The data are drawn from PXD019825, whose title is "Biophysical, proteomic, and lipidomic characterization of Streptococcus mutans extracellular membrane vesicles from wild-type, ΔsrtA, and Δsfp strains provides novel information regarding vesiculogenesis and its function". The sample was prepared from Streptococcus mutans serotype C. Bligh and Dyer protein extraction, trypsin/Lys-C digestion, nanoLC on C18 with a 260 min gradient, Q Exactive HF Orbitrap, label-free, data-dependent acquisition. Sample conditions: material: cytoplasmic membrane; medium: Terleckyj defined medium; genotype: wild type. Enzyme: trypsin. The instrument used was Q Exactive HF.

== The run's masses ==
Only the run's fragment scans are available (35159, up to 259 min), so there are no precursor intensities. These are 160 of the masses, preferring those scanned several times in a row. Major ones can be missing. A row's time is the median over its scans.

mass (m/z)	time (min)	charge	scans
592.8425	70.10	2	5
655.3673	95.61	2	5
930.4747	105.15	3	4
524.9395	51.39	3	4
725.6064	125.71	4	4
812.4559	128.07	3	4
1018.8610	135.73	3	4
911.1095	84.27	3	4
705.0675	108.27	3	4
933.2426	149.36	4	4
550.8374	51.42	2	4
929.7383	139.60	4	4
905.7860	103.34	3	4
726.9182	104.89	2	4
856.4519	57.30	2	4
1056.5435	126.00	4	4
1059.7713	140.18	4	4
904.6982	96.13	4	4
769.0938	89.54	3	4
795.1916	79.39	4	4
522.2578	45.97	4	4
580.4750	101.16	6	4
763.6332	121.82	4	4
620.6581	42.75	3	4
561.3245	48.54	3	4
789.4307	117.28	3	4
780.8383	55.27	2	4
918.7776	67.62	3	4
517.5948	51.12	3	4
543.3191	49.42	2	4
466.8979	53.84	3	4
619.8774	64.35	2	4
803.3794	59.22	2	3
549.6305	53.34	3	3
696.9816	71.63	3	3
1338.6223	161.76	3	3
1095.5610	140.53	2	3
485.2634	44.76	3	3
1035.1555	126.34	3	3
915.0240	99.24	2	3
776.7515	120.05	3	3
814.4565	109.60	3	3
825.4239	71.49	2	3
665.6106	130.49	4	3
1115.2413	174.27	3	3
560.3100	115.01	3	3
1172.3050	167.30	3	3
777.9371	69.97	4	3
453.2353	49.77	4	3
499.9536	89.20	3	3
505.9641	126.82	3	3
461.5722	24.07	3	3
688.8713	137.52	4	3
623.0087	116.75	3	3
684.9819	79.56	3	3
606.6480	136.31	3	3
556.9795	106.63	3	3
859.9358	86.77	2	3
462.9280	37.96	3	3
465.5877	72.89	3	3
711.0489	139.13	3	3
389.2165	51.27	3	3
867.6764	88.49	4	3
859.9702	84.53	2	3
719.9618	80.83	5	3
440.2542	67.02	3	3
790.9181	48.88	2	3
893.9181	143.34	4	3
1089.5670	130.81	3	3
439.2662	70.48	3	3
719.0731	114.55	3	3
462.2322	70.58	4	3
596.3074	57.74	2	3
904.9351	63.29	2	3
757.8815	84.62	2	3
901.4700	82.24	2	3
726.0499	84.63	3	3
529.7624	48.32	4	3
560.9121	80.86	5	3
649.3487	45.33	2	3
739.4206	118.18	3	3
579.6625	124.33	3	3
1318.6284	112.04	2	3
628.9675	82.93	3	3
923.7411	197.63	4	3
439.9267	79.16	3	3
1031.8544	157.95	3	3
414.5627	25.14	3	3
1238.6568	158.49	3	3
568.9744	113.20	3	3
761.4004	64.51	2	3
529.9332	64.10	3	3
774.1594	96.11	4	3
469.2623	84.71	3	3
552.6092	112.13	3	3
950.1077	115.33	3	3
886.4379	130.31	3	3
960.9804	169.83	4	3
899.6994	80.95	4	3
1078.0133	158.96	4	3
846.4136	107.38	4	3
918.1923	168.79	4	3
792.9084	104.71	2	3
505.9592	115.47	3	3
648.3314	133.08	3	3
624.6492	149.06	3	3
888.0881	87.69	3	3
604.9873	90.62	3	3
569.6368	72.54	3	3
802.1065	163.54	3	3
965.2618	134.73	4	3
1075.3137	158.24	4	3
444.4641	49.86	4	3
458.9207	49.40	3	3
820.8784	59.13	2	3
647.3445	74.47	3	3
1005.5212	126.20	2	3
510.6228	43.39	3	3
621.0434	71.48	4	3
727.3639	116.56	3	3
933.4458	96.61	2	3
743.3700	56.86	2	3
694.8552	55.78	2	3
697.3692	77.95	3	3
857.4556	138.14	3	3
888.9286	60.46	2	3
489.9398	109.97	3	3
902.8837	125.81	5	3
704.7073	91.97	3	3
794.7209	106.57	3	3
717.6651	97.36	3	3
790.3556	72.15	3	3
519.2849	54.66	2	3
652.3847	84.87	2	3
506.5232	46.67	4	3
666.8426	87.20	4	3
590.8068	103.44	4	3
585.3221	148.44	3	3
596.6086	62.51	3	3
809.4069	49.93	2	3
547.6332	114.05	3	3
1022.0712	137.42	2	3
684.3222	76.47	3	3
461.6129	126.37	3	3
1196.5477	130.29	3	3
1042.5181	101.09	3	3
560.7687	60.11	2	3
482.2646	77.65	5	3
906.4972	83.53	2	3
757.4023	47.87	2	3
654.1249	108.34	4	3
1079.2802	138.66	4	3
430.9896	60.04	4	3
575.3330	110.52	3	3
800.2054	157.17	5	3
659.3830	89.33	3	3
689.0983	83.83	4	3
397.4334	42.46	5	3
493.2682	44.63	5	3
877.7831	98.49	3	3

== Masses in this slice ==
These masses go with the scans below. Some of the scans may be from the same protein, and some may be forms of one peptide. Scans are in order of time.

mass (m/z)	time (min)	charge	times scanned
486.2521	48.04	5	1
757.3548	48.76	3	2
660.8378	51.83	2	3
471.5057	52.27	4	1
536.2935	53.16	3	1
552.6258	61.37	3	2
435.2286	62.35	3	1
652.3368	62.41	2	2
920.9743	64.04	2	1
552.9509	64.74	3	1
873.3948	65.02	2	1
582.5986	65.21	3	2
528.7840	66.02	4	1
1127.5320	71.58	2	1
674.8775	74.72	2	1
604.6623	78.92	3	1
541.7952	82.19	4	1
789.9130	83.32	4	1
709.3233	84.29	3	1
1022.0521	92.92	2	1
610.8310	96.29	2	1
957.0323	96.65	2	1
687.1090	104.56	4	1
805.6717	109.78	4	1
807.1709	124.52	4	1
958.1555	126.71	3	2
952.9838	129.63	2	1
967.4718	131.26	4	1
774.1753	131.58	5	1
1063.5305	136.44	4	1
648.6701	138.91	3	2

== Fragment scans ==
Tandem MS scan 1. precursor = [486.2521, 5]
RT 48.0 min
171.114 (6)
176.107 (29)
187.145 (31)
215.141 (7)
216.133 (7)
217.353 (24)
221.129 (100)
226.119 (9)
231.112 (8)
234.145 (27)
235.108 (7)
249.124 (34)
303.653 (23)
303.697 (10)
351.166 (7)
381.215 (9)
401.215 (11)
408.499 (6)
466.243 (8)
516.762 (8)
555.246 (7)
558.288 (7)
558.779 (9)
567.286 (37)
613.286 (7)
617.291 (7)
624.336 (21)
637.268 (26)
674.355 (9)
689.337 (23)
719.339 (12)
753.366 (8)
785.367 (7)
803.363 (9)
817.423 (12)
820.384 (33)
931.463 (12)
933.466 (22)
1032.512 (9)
Peak annotations: 234.145 y2; 381.215 y3; 689.337 y6; 817.423 y7; 931.463 y8; 466.243 y8++; 1032.512 y9; 516.762 y9++; 567.286 y10++; 674.355 y12++; 249.124 b2; 820.384 b7; 933.466 b8; 216.133 y2-H2O; 558.288 y10-H2O++; 558.779 y10-NH3++; 231.112 b2-H2O; 617.291 b5-H2O; 803.363 b7-NH3; 221.129 a2; 187.145 internal TI-CO; 215.141 internal TI; 235.108 internal FS; 401.215 internal TNKG
Peptide: TFEKENAIFTITTNKGNHFSK
Estimated probability: 0.99

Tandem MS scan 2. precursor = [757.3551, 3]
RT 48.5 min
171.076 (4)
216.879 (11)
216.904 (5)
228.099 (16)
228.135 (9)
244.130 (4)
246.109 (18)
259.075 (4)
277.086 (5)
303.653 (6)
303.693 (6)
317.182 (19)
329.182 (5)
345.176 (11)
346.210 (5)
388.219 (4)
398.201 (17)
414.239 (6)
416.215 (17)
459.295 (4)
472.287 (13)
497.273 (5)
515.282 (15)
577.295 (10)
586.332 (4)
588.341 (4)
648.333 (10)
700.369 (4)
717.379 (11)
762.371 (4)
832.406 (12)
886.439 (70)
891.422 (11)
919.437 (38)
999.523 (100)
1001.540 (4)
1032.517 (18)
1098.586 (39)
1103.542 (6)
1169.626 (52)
Peak annotations: 346.210 y3; 459.295 y4; 588.341 y5; 717.379 y6; 832.406 y7; 919.437 y8; 1032.517 y9; 1103.542 y10; 414.239 b4; 577.295 b5; 648.333 b6; 762.371 b7; 891.422 b8; 329.182 y3-NH3
Peptide: KVEGYANEM[Oxidation]EALSDEELQAK
Estimated probability: 0.99
Probable co-eluting peptide: TSGVAVIEGNNPSLR/2 at m/z 757.40, with 246.109 b3; 345.176 b4; 416.215 b5; 472.287 y4; 515.282 b6; 586.332 y5; 700.369 y6; 886.439 y8; 999.523 y9; 1098.586 y10; 1169.626 y11

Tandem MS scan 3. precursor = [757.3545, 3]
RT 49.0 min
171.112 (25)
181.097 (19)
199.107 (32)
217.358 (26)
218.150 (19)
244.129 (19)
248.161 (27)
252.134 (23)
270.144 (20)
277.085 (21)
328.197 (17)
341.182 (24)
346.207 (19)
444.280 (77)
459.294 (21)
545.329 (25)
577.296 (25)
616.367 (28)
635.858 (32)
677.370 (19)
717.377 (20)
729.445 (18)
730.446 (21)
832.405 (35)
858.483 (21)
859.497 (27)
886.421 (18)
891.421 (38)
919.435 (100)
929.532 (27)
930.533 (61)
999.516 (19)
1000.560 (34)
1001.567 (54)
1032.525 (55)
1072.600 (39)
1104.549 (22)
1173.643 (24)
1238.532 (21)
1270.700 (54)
Same precursor as scan 2. The peaks in common include scan 2's b5, b8, y3, y4, y6, y7, y8 and y9.
Peak annotations: 218.150 y2; 346.207 y3; 459.294 y4; 717.377 y6; 832.405 y7; 919.435 y8; 1032.525 y9; 577.296 b5; 891.421 b8; 1238.532 b11; 328.197 y3-H2O; 199.107 b4-NH3++
Peptide: KVEGYANEM[Oxidation]EALSDEELQAK
Estimated probability: 0.90
Probable co-eluting peptide: AATPTAAAELATPVTK/2 at m/z 756.92, with 244.129 b3; 248.161 y2; 341.182 b4; 444.280 y4; 545.329 y5; 616.367 y6; 729.445 y7; 929.532 y9; 1000.560 y10

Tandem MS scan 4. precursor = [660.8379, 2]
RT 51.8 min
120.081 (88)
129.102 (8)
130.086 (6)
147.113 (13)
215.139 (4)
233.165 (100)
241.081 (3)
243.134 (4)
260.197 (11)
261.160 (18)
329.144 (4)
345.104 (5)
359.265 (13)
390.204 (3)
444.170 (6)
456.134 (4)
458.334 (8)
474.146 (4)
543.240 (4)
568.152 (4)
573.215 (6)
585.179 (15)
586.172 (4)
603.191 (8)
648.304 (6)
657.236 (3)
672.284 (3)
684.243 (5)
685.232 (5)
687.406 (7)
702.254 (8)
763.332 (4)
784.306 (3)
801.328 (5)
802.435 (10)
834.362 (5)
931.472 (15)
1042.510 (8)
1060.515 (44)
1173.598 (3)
Peak annotations: 147.113 y1; 260.197 y2; 359.265 y3; 458.334 y4; 687.406 y6; 802.435 y7; 931.472 y8; 1060.515 y9; 1173.598 y10; 261.160 b2; 390.204 b3; 129.102 y1-H2O; 130.086 y1-NH3; 1042.510 y9-H2O; 233.165 a2; 215.139 internal IE-CO; 243.134 internal IE; 329.144 internal NDV; 345.104 internal DND; 444.170 internal DNDV; 474.146 internal EDND; 120.081 F immonium
Peptide: FIEEDNDVVIK
Estimated probability: 0.99

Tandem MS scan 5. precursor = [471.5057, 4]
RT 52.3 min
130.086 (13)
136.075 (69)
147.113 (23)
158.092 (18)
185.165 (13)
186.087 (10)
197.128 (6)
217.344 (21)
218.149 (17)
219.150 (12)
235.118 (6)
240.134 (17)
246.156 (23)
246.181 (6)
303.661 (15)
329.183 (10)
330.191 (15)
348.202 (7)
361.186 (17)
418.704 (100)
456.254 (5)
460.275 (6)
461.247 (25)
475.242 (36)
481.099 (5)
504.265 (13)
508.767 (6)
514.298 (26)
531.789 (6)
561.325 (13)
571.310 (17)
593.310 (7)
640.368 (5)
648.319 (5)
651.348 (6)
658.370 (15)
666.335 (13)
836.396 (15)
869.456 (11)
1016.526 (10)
Peak annotations: 147.113 y1; 218.149 y2; 460.275 y4; 561.325 y5; 658.370 y6; 456.254 b4; 593.310 b5; 361.186 b6++; 836.396 b7; 418.704 b7++; 475.242 b8++; 531.789 b9++; 130.086 y1-NH3; 329.183 y3-H2O; 640.368 y6-H2O; 136.075 Y immonium
Peptide: ARIDHQDLLYPTLEAK
Estimated probability: 0.99

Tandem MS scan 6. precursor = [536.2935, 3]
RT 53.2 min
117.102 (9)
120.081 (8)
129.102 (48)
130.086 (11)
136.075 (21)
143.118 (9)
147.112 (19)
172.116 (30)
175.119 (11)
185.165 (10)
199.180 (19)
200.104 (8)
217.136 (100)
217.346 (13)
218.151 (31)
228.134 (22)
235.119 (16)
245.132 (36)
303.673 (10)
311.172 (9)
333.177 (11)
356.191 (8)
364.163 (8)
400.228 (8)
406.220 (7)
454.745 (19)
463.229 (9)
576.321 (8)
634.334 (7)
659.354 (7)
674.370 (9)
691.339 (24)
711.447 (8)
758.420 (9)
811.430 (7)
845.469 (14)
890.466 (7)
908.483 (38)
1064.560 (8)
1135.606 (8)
Peak annotations: 147.112 y1; 218.151 y2; 333.177 y3; 674.370 y6; 811.430 y7; 406.220 y7++; 908.483 y8; 454.745 y8++; 1064.560 y10; 1135.606 y11; 245.132 b2; 129.102 y1-H2O; 130.086 y1-NH3; 890.466 y8-H2O; 217.136 a2; 200.104 internal QA; 228.134 internal VQ; 235.119 internal PH; 356.191 internal VQAG; 364.163 internal PHE; 463.229 internal VPHE; 691.339 internal PHEVLN[Deamidated]
Peptide: MLVQAGVPHEVLN[Deamidated]AK
Estimated probability: 0.99

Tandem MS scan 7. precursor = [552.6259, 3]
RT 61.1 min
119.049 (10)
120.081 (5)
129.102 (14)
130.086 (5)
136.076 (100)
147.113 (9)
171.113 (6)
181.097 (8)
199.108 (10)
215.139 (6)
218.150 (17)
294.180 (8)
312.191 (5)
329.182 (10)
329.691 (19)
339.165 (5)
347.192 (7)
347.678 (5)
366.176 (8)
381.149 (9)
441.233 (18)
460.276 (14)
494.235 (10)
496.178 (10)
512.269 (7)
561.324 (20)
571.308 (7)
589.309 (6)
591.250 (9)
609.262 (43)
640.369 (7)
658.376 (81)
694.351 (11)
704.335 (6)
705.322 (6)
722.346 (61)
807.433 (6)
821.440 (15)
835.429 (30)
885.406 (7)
Compared with scan 5, the neutral mass is about 227.14 Da lighter. The peaks in common include that scan's y1, y2, y4, y5 and y6. Moved by the same mass: scan 5's b5 to 366.176 (b3 here), b7 to 609.262 (b5 here).
Peak annotations: 147.113 y1; 218.150 y2; 347.192 y3; 460.276 y4; 561.324 y5; 658.376 y6; 329.691 y6++; 821.440 y7; 366.176 b3; 494.235 b4; 609.262 b5; 722.346 b6; 835.429 b7; 129.102 y1-H2O; 130.086 y1-NH3; 329.182 y3-H2O; 640.369 y6-H2O; 591.250 b5-H2O; 704.335 b6-H2O; 705.322 b6-NH3; 694.351 a6; 807.433 a7; 171.113 internal PT-CO; 181.097 internal PT-H2O; 199.108 internal PT; 215.139 internal TL; 294.180 internal PTL-H2O; 312.191 internal PTL; 381.149 internal DHQ; 441.233 internal PTLE; 496.178 internal DHQD; 512.269 internal PTLEA; 136.076 Y immonium
Peptide: IDHQDLLYPTLEAK
Estimated probability: 0.99

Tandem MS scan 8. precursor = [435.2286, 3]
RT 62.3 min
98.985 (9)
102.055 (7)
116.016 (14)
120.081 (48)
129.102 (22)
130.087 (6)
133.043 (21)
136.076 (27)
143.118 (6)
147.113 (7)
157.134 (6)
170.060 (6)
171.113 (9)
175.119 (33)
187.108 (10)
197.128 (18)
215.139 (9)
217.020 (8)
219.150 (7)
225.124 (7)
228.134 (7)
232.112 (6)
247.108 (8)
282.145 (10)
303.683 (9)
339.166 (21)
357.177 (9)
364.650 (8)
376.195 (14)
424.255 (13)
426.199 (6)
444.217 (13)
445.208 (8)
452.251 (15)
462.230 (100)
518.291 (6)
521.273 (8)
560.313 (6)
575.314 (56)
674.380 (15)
Peak annotations: 175.119 y1; 462.230 y4; 575.314 y5; 674.380 y6; 357.177 b4; 444.217 y4-H2O; 445.208 y4-NH3; 225.124 b2-H2O; 282.145 b3-H2O; 339.166 b4-H2O; 452.251 b5-H2O; 102.055 a1; 215.139 a2; 143.118 internal LG-CO; 171.113 internal LG; 228.134 internal LGG; 133.043 C(cam) immonium
Peptide: ELGGLC[Carbamidomethyl]VIGTER
Estimated probability: 0.90

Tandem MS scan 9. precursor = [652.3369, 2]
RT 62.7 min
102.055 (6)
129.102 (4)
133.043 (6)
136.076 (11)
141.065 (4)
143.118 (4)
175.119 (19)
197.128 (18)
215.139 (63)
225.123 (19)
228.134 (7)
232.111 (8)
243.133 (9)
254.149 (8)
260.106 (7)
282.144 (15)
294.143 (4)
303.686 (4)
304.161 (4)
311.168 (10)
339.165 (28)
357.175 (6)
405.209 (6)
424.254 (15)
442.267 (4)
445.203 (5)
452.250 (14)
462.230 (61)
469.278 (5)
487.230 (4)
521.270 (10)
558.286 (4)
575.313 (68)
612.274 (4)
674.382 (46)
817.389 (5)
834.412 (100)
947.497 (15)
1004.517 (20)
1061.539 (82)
Same neutral mass as scan 8, in a different charge state and at about the same time. Recurring here: that scan's b4, y1, y4, y5 and y6.
Peak annotations: 175.119 y1; 304.161 y2; 405.209 y3; 462.230 y4; 575.313 y5; 674.382 y6; 834.412 y7; 947.497 y8; 1004.517 y9; 1061.539 y10; 243.133 b2; 357.175 b4; 445.203 y4-NH3; 558.286 y5-NH3; 817.389 y7-NH3; 225.123 b2-H2O; 282.144 b3-H2O; 339.165 b4-H2O; 452.250 b5-H2O; 612.274 b6-H2O; 102.055 a1; 215.139 a2; 228.134 internal LGG; 232.111 internal C[Carbamidomethyl]V-CO; 260.106 internal C[Carbamidomethyl]V; 133.043 C(cam) immonium
Peptide: ELGGLC[Carbamidomethyl]VIGTER
Estimated probability: 0.99

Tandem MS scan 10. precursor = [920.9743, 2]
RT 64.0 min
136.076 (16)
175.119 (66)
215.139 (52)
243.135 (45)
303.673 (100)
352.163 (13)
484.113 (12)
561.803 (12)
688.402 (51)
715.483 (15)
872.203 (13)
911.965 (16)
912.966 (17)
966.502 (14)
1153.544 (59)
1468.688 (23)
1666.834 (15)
Peak annotations: 175.119 y1; 688.402 y6; 966.502 y8; 561.803 y9++; 243.135 b2; 1153.544 b9; 1666.834 b14; 1468.688 y12-NH3; 215.139 a2; 911.965 p-H2O++; 136.076 Y immonium
Peptide: EIIYAERYDVITAER
Estimated probability: 0.90

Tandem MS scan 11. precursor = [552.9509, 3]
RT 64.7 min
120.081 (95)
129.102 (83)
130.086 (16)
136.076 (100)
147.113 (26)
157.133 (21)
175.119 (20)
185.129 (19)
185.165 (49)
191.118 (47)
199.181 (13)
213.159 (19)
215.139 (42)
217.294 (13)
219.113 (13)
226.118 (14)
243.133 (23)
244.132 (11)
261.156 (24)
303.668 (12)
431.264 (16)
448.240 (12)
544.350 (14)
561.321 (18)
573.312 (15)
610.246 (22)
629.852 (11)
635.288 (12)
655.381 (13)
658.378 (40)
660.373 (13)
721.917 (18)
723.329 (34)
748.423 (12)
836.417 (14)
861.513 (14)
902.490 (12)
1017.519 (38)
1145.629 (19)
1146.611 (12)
Relative to scan 7, this peptide measures about 0.98 Da heavier. Recurring here: that scan's y1, y5 and y6. Moved by the same mass: that scan's b5 to 610.246, b6 to 723.329, b7 to 836.417.
Peak annotations: 147.113 y1; 561.321 y5; 658.378 y6; 610.246 b5; 723.329 b6; 836.417 b7; 129.102 y1-H2O; 130.086 y1-NH3; 573.312 y10-NH3++; 136.076 Y immonium
Peptide: IDHQ[Deamidated]DLLYPTLEAK
Estimated probability: 0.85
Other contenders: another sequence or form 0.15

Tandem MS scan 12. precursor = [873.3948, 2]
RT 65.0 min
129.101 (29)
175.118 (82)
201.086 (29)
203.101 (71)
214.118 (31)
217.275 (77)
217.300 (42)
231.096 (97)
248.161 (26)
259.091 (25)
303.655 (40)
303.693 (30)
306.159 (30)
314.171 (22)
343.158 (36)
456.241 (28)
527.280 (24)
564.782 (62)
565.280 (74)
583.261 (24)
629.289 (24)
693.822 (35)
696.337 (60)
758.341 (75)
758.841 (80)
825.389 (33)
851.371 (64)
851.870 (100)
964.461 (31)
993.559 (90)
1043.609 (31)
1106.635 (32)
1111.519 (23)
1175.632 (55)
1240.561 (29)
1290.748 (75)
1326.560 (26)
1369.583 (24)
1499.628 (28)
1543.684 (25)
Peak annotations: 175.118 y1; 306.159 y2; 583.261 y4; 696.337 y5; 825.389 y6; 564.782 y8++; 629.289 y9++; 693.822 y10++; 758.341 y11++; 231.096 b2; 1326.560 b10; 964.461 y7-NH3; 1111.519 y8-NH3; 1240.561 y9-NH3; 203.101 a2; 565.280 y8++ 13C; 758.841 y11++ 13C
Peptide: TEEEEFREIYNMR
Estimated probability: 0.99

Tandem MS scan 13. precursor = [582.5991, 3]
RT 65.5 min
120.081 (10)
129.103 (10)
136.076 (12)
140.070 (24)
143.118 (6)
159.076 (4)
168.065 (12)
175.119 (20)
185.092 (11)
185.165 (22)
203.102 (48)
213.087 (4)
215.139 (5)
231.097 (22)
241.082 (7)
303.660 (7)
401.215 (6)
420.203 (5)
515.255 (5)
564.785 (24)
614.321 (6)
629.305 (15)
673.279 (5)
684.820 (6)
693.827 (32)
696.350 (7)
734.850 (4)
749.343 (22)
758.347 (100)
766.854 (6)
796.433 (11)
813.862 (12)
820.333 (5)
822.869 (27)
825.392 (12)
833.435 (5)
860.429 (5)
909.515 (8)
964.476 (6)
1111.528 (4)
The same neutral mass as scan 12, at another charge and at about the same time. The peaks in common include scan 12's b2, y1, y5, y6, y8++, y10++ and y11++.
Peak annotations: 175.119 y1; 420.203 y3; 696.350 y5; 825.392 y6; 564.785 y8++; 629.305 y9++; 693.827 y10++; 758.347 y11++; 822.869 y12++; 231.097 b2; 1111.528 y8-NH3; 684.820 y10-H2O++; 749.343 y11-H2O++; 813.862 y12-H2O++; 213.087 b2-H2O; 203.102 a2; 120.081 F immonium; 136.076 Y immonium
Peptide: TEEEEFREIYNMR
Estimated probability: 0.99

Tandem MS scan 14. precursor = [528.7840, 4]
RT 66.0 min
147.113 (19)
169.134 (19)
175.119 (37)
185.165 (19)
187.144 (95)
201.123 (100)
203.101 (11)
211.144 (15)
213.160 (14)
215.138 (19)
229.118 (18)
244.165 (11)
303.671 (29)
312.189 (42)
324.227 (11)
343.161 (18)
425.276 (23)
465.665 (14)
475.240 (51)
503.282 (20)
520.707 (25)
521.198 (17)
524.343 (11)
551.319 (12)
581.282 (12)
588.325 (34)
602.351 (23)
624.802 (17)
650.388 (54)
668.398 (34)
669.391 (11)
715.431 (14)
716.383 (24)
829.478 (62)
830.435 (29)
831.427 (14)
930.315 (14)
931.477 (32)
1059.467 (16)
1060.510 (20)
Peak annotations: 175.119 y1; 475.240 y3; 588.325 y4; 716.383 y5; 830.435 y6; 931.477 y7; 1060.510 y8; 581.282 y9++; 624.802 y10++; 312.189 b3; 425.276 b4; 524.343 b5; 668.398 b7; 650.388 b7-H2O; 324.227 internal PLI
Peptide: TPLIVSGPVSTETNQLYHR
Estimated probability: 0.99
Probable co-eluting peptide: DINLVNLEK/2 at m/z 529.30, with 147.113 y1; 229.118 b2; 343.161 b3; 503.282 y4; 602.351 y5; 715.431 y6; 829.478 y7

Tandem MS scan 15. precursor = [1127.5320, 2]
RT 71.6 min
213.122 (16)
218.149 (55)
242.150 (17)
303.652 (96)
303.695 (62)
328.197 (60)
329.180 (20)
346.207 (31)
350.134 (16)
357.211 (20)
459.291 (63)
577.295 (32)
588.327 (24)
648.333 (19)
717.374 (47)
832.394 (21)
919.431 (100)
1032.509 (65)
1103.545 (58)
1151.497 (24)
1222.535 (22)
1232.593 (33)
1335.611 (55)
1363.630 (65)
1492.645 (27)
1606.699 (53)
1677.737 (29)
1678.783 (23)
Compared with scan 3, the neutral mass is about 15.99 Da lighter. Shared peaks include scan 3's b5, y2, y3, y4, y6, y7, y8 and y9. Shifted by that mass: scan 3's b11 to 1222.535.
Peak annotations: 218.149 y2; 346.207 y3; 459.291 y4; 588.327 y5; 717.374 y6; 832.394 y7; 919.431 y8; 1032.509 y9; 1103.545 y10; 1232.593 y11; 1363.630 y12; 1606.699 y14; 1677.737 y15; 357.211 b3; 577.295 b5; 648.333 b6; 1151.497 b10; 1222.535 b11; 1335.611 b12; 328.197 y3-H2O; 329.180 y3-NH3; 242.150 internal LQ; 350.134 internal EGY
Peptide: KVEGYANEMEALSDEELQAK
Estimated probability: 0.99

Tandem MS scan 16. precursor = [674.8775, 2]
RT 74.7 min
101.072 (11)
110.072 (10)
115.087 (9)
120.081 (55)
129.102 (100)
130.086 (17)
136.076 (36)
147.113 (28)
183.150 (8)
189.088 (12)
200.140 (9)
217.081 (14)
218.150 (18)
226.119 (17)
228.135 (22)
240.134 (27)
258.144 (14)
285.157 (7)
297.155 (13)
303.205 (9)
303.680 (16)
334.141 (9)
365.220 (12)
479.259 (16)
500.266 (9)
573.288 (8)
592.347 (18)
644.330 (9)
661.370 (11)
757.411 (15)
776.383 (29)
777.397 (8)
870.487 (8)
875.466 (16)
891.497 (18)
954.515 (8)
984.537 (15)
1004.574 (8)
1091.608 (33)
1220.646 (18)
Peak annotations: 147.113 y1; 218.150 y2; 365.220 y3; 479.259 y4; 592.347 y5; 891.497 y8; 1004.574 y9; 1091.608 y10; 1220.646 y11; 258.144 b2; 573.288 b5; 644.330 b6; 757.411 b7; 870.487 b8; 984.537 b9; 129.102 y1-H2O; 130.086 y1-NH3; 200.140 y2-H2O; 240.134 b2-H2O; 189.088 internal ES-CO; 217.081 internal ES; 228.135 internal LN; 120.081 F immonium
Peptide: KESLDAILNFAK
Estimated probability: 0.99

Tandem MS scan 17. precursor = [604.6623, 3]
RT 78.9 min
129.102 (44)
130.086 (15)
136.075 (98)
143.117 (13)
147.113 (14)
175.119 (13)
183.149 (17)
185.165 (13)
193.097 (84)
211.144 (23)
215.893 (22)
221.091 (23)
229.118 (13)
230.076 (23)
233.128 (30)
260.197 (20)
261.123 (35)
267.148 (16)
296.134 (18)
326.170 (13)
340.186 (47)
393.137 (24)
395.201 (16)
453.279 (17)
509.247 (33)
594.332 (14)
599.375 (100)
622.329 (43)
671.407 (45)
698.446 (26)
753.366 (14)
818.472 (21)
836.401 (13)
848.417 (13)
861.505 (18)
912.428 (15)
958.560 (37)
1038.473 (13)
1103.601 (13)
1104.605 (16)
Peak annotations: 147.113 y1; 260.197 y2; 599.375 y5; 698.446 y6; 861.505 y7; 958.560 y8; 296.134 b3; 395.201 b4; 509.247 b5; 622.329 b6; 753.366 b7; 129.102 y1-H2O; 130.086 y1-NH3; 836.401 b8-H2O; 594.332 a6; 183.149 internal PL-CO; 211.144 internal PL; 233.128 internal PY-CO; 261.123 internal PY; 340.186 internal PLE; 136.075 Y immonium
Peptide: ASHVNIMTPYVPLELK
Estimated probability: 0.99

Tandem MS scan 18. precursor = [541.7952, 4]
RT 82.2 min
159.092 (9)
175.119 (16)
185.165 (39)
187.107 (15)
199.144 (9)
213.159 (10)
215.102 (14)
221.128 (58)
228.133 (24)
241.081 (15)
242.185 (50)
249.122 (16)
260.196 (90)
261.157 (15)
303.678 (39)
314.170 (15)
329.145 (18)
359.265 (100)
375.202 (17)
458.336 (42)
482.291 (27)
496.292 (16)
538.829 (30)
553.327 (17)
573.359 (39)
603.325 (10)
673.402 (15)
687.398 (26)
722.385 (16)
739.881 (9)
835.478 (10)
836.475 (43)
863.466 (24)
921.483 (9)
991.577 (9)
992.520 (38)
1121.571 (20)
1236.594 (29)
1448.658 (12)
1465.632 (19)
Against scan 4, this peptide measures about 843.49 Da heavier. The peaks in common include that scan's y2, y3, y4 and y6.
Peak annotations: 260.196 y2; 359.265 y3; 458.336 y4; 573.359 y5; 687.398 y6; 242.185 b2; 991.577 b8; 496.292 b8++; 314.170 internal DVV; 329.145 internal NDV
Peptide: IKAFLDRFIEEDNDVVIK
Estimated probability: 0.90

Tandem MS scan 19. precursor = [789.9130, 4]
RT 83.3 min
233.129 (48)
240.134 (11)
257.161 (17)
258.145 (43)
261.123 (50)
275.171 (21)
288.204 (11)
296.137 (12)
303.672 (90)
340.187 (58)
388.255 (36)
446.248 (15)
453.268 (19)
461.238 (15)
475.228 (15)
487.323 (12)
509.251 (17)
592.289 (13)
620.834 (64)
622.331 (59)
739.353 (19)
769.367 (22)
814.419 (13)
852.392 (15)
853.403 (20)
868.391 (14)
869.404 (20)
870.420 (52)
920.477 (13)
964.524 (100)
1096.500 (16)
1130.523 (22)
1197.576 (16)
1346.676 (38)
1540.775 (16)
Peak annotations: 275.171 y2; 388.255 y3; 487.323 y4; 1346.676 y13; 296.137 b3; 509.251 b5; 622.331 b6; 769.367 b7; 870.420 b8; 1130.523 b10; 257.161 y2-H2O; 258.145 y2-NH3; 852.392 b8-H2O; 475.228 b9-H2O++; 340.187 internal PLE; 453.268 internal PLEL; 461.238 internal TPYV
Peptide: ASHVNIM[Oxidation]TPYVPLELKGEGDEATSLVIQK at M+1
Estimated probability: 0.90

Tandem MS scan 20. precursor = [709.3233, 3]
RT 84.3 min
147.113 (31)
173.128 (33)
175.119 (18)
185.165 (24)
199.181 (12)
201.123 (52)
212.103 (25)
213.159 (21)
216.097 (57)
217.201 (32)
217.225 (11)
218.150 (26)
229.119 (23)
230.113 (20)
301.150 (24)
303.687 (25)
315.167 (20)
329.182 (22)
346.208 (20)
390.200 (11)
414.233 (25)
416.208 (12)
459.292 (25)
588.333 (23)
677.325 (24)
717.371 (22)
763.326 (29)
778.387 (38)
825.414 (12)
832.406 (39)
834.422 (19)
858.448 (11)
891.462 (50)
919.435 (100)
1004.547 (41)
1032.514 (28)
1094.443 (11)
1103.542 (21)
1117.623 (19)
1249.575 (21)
Against scan 15, this peptide measures about 128.10 Da lighter. Shared peaks include that scan's y3, y4, y5, y6, y7, y8, y9 and y10. Moved by the same mass: scan 15's b11 to 1094.443 (b10 here).
Peak annotations: 147.113 y1; 218.150 y2; 346.208 y3; 459.292 y4; 588.333 y5; 717.371 y6; 832.406 y7; 919.435 y8; 1032.514 y9; 1103.542 y10; 229.119 b2; 763.326 b7; 1094.443 b10; 329.182 y3-NH3; 201.123 a2
Peptide: VEGYANEMEALSDEELQAK
Estimated probability: 0.99
Probable co-eluting peptide: ASAALILTGMVADGK/2 at m/z 709.39, with 230.113 b3; 301.150 b4; 390.200 y4; 414.233 b5; 677.325 y7; 891.462 y9; 1004.547 y10; 1117.623 y11

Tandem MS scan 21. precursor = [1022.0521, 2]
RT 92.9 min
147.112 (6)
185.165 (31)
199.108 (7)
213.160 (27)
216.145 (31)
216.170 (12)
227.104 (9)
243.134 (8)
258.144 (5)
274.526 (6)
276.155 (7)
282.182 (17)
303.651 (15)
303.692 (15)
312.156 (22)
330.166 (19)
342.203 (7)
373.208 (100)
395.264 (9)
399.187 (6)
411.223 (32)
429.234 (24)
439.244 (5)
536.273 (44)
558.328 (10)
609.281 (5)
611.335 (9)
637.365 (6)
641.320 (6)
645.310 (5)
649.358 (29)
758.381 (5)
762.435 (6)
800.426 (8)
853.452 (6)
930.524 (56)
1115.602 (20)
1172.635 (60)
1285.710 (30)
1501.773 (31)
Peak annotations: 147.112 y1; 276.155 y2; 373.208 y3; 536.273 y4; 649.358 y5; 762.435 y6; 930.524 y8; 1115.602 y10; 1172.635 y11; 1285.710 y12; 1501.773 y14; 213.160 b2; 342.203 b3; 429.234 b4; 758.381 b7; 258.144 y2-H2O; 411.223 b4-H2O; 611.335 b6-H2O; 853.452 b8-H2O; 185.165 a2; 199.108 internal PE-CO; 227.104 internal PE; 243.134 internal IE; 282.182 internal PAI; 312.156 internal IES-H2O; 330.166 internal IES; 395.264 internal PAIL; 558.328 internal PAILY
Peptide: VIESLSELGGQPAILYPEK
Estimated probability: 0.99

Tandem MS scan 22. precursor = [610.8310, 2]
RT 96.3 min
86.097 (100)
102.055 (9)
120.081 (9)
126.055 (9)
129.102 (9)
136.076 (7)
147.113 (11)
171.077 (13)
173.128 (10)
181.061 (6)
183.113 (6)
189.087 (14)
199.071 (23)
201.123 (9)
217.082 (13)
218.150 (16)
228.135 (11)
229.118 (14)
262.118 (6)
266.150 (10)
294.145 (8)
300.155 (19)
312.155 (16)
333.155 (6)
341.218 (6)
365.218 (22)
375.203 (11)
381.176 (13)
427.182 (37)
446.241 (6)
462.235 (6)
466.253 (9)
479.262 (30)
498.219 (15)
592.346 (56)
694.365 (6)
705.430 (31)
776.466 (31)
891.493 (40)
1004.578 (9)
Against scan 16, the neutral mass is about 128.09 Da lighter. The peaks in common include that scan's y1, y2, y3, y4, y5, y8 and y9.
Peak annotations: 147.113 y1; 218.150 y2; 365.218 y3; 479.262 y4; 592.346 y5; 705.430 y6; 776.466 y7; 891.493 y8; 1004.578 y9; 217.082 b2; 129.102 y1-H2O; 201.123 y2-NH3; 462.235 y4-NH3; 199.071 b2-H2O; 312.155 b3-H2O; 427.182 b4-H2O; 498.219 b5-H2O; 102.055 a1; 189.087 a2; 228.135 internal LN; 229.118 internal LD; 262.118 internal NF; 300.155 internal LDA; 333.155 internal NFA; 341.218 internal ILN; 375.203 internal LNF; 446.241 internal LNFA; 86.097 L/I immonium; 120.081 F immonium
Peptide: ESLDAILNFAK
Estimated probability: 0.99

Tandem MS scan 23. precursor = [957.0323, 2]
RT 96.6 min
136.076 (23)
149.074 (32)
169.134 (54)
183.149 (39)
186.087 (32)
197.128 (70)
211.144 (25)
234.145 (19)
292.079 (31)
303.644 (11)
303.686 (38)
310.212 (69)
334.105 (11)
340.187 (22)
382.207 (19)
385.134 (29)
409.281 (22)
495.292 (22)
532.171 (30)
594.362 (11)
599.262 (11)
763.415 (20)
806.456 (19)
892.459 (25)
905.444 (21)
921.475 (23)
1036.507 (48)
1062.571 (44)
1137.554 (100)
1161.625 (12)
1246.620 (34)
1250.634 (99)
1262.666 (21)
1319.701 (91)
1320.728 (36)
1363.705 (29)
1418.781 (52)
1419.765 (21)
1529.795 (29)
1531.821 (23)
Peak annotations: 234.145 y2; 763.415 y7; 892.459 y8; 1062.571 y10; 1161.625 y11; 1262.666 y12; 1319.701 y13; 1418.781 y14; 186.087 b2; 382.207 b4; 495.292 b5; 594.362 b6; 1320.728 b14-H2O; 310.212 internal PVL; 409.281 internal PVLV
Peptide: GQPVLVGTVAVETSDLISK
Estimated probability: 0.99

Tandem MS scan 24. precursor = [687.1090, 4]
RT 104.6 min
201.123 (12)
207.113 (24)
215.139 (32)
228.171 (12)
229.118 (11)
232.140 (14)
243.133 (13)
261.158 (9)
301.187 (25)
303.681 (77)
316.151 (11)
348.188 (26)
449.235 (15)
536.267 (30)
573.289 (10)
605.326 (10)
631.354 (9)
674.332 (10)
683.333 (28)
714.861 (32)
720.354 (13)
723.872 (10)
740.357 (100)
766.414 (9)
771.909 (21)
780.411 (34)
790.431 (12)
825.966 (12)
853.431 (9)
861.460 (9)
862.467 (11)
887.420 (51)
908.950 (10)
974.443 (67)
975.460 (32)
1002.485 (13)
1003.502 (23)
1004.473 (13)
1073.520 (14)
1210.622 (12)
Peak annotations: 261.158 y2; 348.188 y3; 449.235 y4; 536.267 y5; 683.333 y6; 740.357 y7; 887.420 y8; 974.443 y9; 1073.520 y10; 228.171 b2; 573.289 b5; 674.332 b6; 723.872 b13++; 780.411 b14++; 766.414 b21+++; 714.861 b13-H2O++; 771.909 b14-NH3++; 201.123 internal LS; 215.139 internal EL-CO; 229.118 internal LD; 243.133 internal EL; 316.151 internal SLD
Peptide: VKSEETKELSLDSLIVSFGFSTSNK
Estimated probability: 0.99

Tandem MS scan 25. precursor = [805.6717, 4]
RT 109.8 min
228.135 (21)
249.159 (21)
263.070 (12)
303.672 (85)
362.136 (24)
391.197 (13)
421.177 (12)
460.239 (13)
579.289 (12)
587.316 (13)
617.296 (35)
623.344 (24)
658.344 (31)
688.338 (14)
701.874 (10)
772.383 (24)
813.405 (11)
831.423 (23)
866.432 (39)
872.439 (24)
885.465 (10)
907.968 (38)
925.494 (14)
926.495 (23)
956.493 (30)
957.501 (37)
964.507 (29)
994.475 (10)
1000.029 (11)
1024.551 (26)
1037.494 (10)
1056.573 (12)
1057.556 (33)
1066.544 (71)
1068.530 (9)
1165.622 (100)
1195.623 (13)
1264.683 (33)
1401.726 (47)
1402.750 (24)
Peak annotations: 623.344 y5; 866.432 y7; 1066.544 y9; 1165.622 y10; 1264.683 y11; 1401.726 y12; 872.439 y16++; 907.968 y17++; 964.507 y18++; 1000.029 y19++; 831.423 b8; 994.475 b9; 617.296 b6-H2O; 813.405 b8-H2O; 228.135 internal LN; 391.197 internal YLN; 587.316 internal PVYLN
Peptide: TLTATM[Oxidation]PVYLNALAGEGVHVVTVNEYLATR
Estimated probability: 0.90

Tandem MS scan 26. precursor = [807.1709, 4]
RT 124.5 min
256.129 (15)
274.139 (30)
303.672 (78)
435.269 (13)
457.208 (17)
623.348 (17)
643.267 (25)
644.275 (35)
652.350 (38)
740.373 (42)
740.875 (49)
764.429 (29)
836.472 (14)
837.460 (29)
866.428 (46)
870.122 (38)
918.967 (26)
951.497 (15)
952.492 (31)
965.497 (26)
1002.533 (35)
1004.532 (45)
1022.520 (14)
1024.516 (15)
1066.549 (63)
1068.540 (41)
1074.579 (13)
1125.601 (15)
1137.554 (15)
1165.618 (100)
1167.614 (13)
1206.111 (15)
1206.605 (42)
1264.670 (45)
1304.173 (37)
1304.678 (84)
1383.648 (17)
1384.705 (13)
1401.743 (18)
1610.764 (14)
Peak annotations: 623.348 y5; 866.428 y7; 965.497 y8; 1066.549 y9; 1165.618 y10; 1264.670 y11; 1401.743 y12; 918.967 y17++; 1206.111 y22++; 1304.173 y24++; 1384.705 y12-NH3; 1022.520 b20-NH3++; 256.129 internal TAT-H2O; 274.139 internal TAT; 435.269 internal VHVV; 1206.605 y22++ 13C; 1304.678 y24++ 13C
Peptide: TLTATMPVYLNALAGEGVHVVTVNEYLATR + a sodium ion in place of a proton (+21.982 Da) (site open)
Estimated probability: 0.40
Other contenders: another sequence or form 0.60

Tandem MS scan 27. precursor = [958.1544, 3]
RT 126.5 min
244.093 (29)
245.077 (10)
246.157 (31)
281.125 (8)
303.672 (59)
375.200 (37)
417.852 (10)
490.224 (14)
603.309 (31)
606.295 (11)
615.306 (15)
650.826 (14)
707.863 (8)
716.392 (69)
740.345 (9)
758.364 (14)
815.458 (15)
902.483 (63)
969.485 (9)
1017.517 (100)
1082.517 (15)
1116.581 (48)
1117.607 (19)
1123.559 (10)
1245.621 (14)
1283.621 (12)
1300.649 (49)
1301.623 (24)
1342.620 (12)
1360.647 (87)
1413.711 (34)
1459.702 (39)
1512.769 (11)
Peak annotations: 246.157 y2; 375.200 y3; 490.224 y4; 603.309 y5; 716.392 y6; 815.458 y7; 902.483 y8; 1017.517 y9; 1116.581 y10; 1245.621 y11; 1360.647 y12; 1459.702 y13; 244.093 b2; 758.364 b6; 615.306 b10++; 1300.649 b11; 650.826 b11++; 1413.711 b12; 1512.769 b13; 740.345 b6-H2O; 606.295 b10-H2O++; 1283.621 b11-NH3; 245.077 internal DE
Peptide: ENMVQRPLNFALVDEVDSVLIDEAR
Estimated probability: 0.99

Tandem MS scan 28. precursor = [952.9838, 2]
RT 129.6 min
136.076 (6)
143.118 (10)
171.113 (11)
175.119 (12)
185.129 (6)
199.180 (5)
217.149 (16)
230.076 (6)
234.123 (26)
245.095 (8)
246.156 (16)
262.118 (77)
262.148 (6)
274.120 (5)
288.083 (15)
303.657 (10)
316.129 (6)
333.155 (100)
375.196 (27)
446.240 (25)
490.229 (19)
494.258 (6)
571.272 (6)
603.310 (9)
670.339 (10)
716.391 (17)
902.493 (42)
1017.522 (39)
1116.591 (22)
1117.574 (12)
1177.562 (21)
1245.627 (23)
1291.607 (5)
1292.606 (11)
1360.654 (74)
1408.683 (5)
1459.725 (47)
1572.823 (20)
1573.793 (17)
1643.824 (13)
Compared with scan 27, this peptide measures about 967.49 Da lighter. The peaks in common include scan 27's y5, y6, y8, y9, y10, y11, y12 and y13. Moved by the same mass: that scan's b11 to 333.155 (b3 here).
Peak annotations: 175.119 y1; 246.156 y2; 375.196 y3; 490.229 y4; 603.310 y5; 716.391 y6; 902.493 y8; 1017.522 y9; 1116.591 y10; 1245.627 y11; 1360.654 y12; 1459.725 y13; 1572.823 y14; 1643.824 y15; 262.118 b2; 333.155 b3; 446.240 b4; 245.095 b2-NH3; 316.129 b3-NH3; 234.123 a2; 185.129 internal AL
Peptide: NFALVDEVDSVLIDEAR
Estimated probability: 0.99

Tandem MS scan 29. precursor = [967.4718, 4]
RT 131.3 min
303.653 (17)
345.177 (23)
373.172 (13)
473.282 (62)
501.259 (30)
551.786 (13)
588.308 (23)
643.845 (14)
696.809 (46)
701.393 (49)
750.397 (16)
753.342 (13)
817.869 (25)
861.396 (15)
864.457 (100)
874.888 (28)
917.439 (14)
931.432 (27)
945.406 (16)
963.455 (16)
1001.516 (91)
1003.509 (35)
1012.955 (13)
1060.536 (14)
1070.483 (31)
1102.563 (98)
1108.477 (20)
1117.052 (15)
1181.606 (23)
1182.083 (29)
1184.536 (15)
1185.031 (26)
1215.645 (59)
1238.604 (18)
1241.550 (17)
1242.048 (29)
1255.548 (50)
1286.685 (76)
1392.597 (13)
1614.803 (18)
Peak annotations: 473.282 y4; 588.308 y5; 701.393 y6; 864.457 y7; 1001.516 y8; 501.259 y8++; 1102.563 y9; 551.786 y9++; 1215.645 y10; 1286.685 y11; 643.845 y11++; 750.397 y13++; 1614.803 y14; 1003.509 y17++; 1117.052 y19++; 1181.606 y20++; 373.172 b4; 945.406 b9; 1108.477 b10; 1255.548 b11; 1392.597 b12; 696.809 b12++; 753.342 b13++; 817.869 b14++; 874.888 b15++; 931.432 b16++; 1012.955 b17++; 1070.483 b18++; 1184.536 b20++; 1241.550 b21++; 345.177 a4; 1185.031 b20++ 13C; 1242.048 b21++ 13C
Peptide: DSGIDKAEEYFHLENLYDIDNVALTHYIDNALR
Estimated probability: 0.99

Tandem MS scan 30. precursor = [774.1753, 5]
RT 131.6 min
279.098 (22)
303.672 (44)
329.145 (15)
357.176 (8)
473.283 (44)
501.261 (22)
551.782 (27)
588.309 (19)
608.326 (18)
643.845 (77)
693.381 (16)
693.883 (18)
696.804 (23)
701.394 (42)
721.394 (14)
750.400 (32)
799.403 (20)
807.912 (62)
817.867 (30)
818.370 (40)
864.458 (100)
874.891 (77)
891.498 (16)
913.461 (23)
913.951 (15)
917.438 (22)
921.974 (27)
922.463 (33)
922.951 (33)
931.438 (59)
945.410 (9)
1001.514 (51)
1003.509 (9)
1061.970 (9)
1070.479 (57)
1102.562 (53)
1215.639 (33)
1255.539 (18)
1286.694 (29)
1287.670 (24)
The same neutral mass as scan 29, in a different charge state and at about the same time. The peaks in common include that scan's y8++, y9, y9++, y10, y11, y11++, y13++ and y17++.
Peak annotations: 473.283 y4; 588.309 y5; 701.394 y6; 864.458 y7; 1001.514 y8; 501.261 y8++; 1102.562 y9; 551.782 y9++; 1215.639 y10; 608.326 y10++; 1286.694 y11; 643.845 y11++; 693.381 y12++; 750.400 y13++; 807.912 y14++; 921.974 y16++; 1003.509 y17++; 945.410 b9; 1255.539 b11; 696.804 b12++; 817.867 b14++; 874.891 b15++; 931.438 b16++; 1070.479 b18++; 799.403 y14-NH3++; 913.461 y16-NH3++; 1061.970 b18-NH3++; 279.098 internal YD; 329.145 internal DNV; 357.176 internal LEN; 693.883 y12++ 13C; 818.370 b14++ 13C
Peptide: DSGIDKAEEYFHLENLYDIDNVALTHYIDNALR
Estimated probability: 0.99

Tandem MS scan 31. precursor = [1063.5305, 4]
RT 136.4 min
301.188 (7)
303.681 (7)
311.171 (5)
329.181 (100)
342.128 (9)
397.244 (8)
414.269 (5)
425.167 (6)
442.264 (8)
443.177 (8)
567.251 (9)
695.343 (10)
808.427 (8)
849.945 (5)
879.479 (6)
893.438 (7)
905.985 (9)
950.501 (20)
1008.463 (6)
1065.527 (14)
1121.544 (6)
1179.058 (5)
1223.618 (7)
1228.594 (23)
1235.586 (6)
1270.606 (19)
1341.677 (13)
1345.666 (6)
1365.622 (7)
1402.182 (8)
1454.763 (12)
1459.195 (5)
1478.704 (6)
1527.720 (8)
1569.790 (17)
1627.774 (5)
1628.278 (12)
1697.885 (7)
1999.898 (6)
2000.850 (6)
Peak annotations: 567.251 y4; 695.343 y5; 808.427 y6; 950.501 y8; 1065.527 y9; 1228.594 y10; 1341.677 y11; 1454.763 y12; 1569.790 y13; 1697.885 y14; 905.985 y15++; 1459.195 y24++; 1527.720 y25++; 1627.774 y27++; 1270.606 y32+++; 329.181 b3; 442.264 b4; 311.171 b3-H2O; 301.188 a3; 414.269 a4; 342.128 internal PED; 443.177 internal PEDT; 1628.278 y27++ 13C
Peptide: TNLLPEDTISLHDIEDLNYEDIKDLLYDAALKNYDR
Estimated probability: 0.90

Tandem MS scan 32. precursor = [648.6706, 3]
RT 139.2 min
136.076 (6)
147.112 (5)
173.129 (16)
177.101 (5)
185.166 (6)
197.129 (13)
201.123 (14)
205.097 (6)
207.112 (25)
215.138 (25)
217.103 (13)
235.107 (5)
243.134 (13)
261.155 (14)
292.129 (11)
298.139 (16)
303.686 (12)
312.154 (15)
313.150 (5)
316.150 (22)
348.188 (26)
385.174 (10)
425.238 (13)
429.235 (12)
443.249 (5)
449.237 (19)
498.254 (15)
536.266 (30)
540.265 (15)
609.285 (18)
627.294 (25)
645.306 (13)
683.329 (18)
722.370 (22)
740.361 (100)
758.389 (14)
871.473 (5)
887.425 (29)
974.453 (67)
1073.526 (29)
Compared with scan 24, this peptide measures about 801.42 Da lighter. Shared peaks include that scan's y3, y4, y5, y6, y7, y8, y9 and y10.
Peak annotations: 147.112 y1; 261.155 y2; 348.188 y3; 449.237 y4; 536.266 y5; 683.329 y6; 740.361 y7; 887.425 y8; 974.453 y9; 1073.526 y10; 243.134 b2; 443.249 b4; 645.306 b6; 758.389 b7; 871.473 b8; 312.154 b3-H2O; 425.238 b4-H2O; 540.265 b5-H2O; 627.294 b6-H2O; 215.138 a2; 173.129 internal LS-CO; 177.101 internal FG-CO; 201.123 internal LS; 205.097 internal FG; 207.112 internal SF-CO; 235.107 internal SF; 292.129 internal SFG; 298.139 internal SLD-H2O; 316.150 internal SLD; 429.235 internal LSLD
Peptide: ELSLDSLIVSFGFSTSNK
Estimated probability: 0.99

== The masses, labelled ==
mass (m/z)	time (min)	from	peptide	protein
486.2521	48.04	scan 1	TFEKENAIFTITTNKGNHFSK	SMU_869
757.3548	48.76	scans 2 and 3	KVEGYANEM[Oxidation]EALSDEELQAK	secA
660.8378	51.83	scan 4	FIEEDNDVVIK	secA
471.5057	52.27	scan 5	ARIDHQDLLYPTLEAK	secA
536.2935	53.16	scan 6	MLVQAGVPHEVLN[Deamidated]AK	secA
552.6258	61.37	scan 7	IDHQDLLYPTLEAK	secA
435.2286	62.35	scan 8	ELGGLC[Carbamidomethyl]VIGTER	secA
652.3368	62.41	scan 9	ELGGLC[Carbamidomethyl]VIGTER	secA
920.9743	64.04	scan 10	EIIYAERYDVITAER	secA
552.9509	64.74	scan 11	IDHQ[Deamidated]DLLYPTLEAK	secA
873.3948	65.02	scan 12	TEEEEFREIYNMR	secA
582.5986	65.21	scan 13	TEEEEFREIYNMR	secA
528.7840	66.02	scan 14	TPLIVSGPVSTETNQLYHR	secA
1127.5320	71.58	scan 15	KVEGYANEMEALSDEELQAK	secA
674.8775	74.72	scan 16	KESLDAILNFAK	secA
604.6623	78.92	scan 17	ASHVNIMTPYVPLELK	a variant or close relative of SMU_869
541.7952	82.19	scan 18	IKAFLDRFIEEDNDVVIK	secA
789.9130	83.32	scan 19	ASHVNIM[Oxidation]TPYVPLELKGEGDEATSLVIQK at M+1	a variant or close relative of SMU_869
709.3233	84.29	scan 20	VEGYANEMEALSDEELQAK	secA
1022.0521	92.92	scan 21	VIESLSELGGQPAILYPEK	SMU_869
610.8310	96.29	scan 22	ESLDAILNFAK	secA
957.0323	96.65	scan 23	GQPVLVGTVAVETSDLISK	secA
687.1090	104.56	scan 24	VKSEETKELSLDSLIVSFGFSTSNK	SMU_869
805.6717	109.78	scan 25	TLTATM[Oxidation]PVYLNALAGEGVHVVTVNEYLATR	secA
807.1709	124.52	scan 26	TLTATMPVYLNALAGEGVHVVTVNEYLATR and a sodium ion in place of a proton (+21.982 Da), position not fixed by the fragments (only a guess)	secA, if the peptide is right
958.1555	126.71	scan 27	ENMVQRPLNFALVDEVDSVLIDEAR	secA
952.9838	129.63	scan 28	NFALVDEVDSVLIDEAR	secA
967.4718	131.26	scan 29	DSGIDKAEEYFHLENLYDIDNVALTHYIDNALR	secA
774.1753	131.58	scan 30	DSGIDKAEEYFHLENLYDIDNVALTHYIDNALR	secA
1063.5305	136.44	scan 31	TNLLPEDTISLHDIEDLNYEDIKDLLYDAALKNYDR	secA
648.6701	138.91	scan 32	ELSLDSLIVSFGFSTSNK	SMU_869

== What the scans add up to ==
- Scans 1, 17, 19, 21, 24 and 32: 6 peptides of Ferredoxin--NADP reductase (SMU_869, Q8DUN5) or of its close relatives.
- Scans 2, 3, 4, 5, 6, 7, 8, 9, 10, 11, 12, 13, 14, 15, 16, 18, 20, 22, 23, 25, 27, 28, 29, 30 and 31: 19 peptides of Protein translocase subunit SecA (secA, Q8DSF0). These scans cover residues 25-44, 107-136, 194-237, 263-295, 377-389, 400-415, 430-463, 502-513, 555-572, 610-624 and 651-698 of its 839 residues. Scan 26 may belong here too.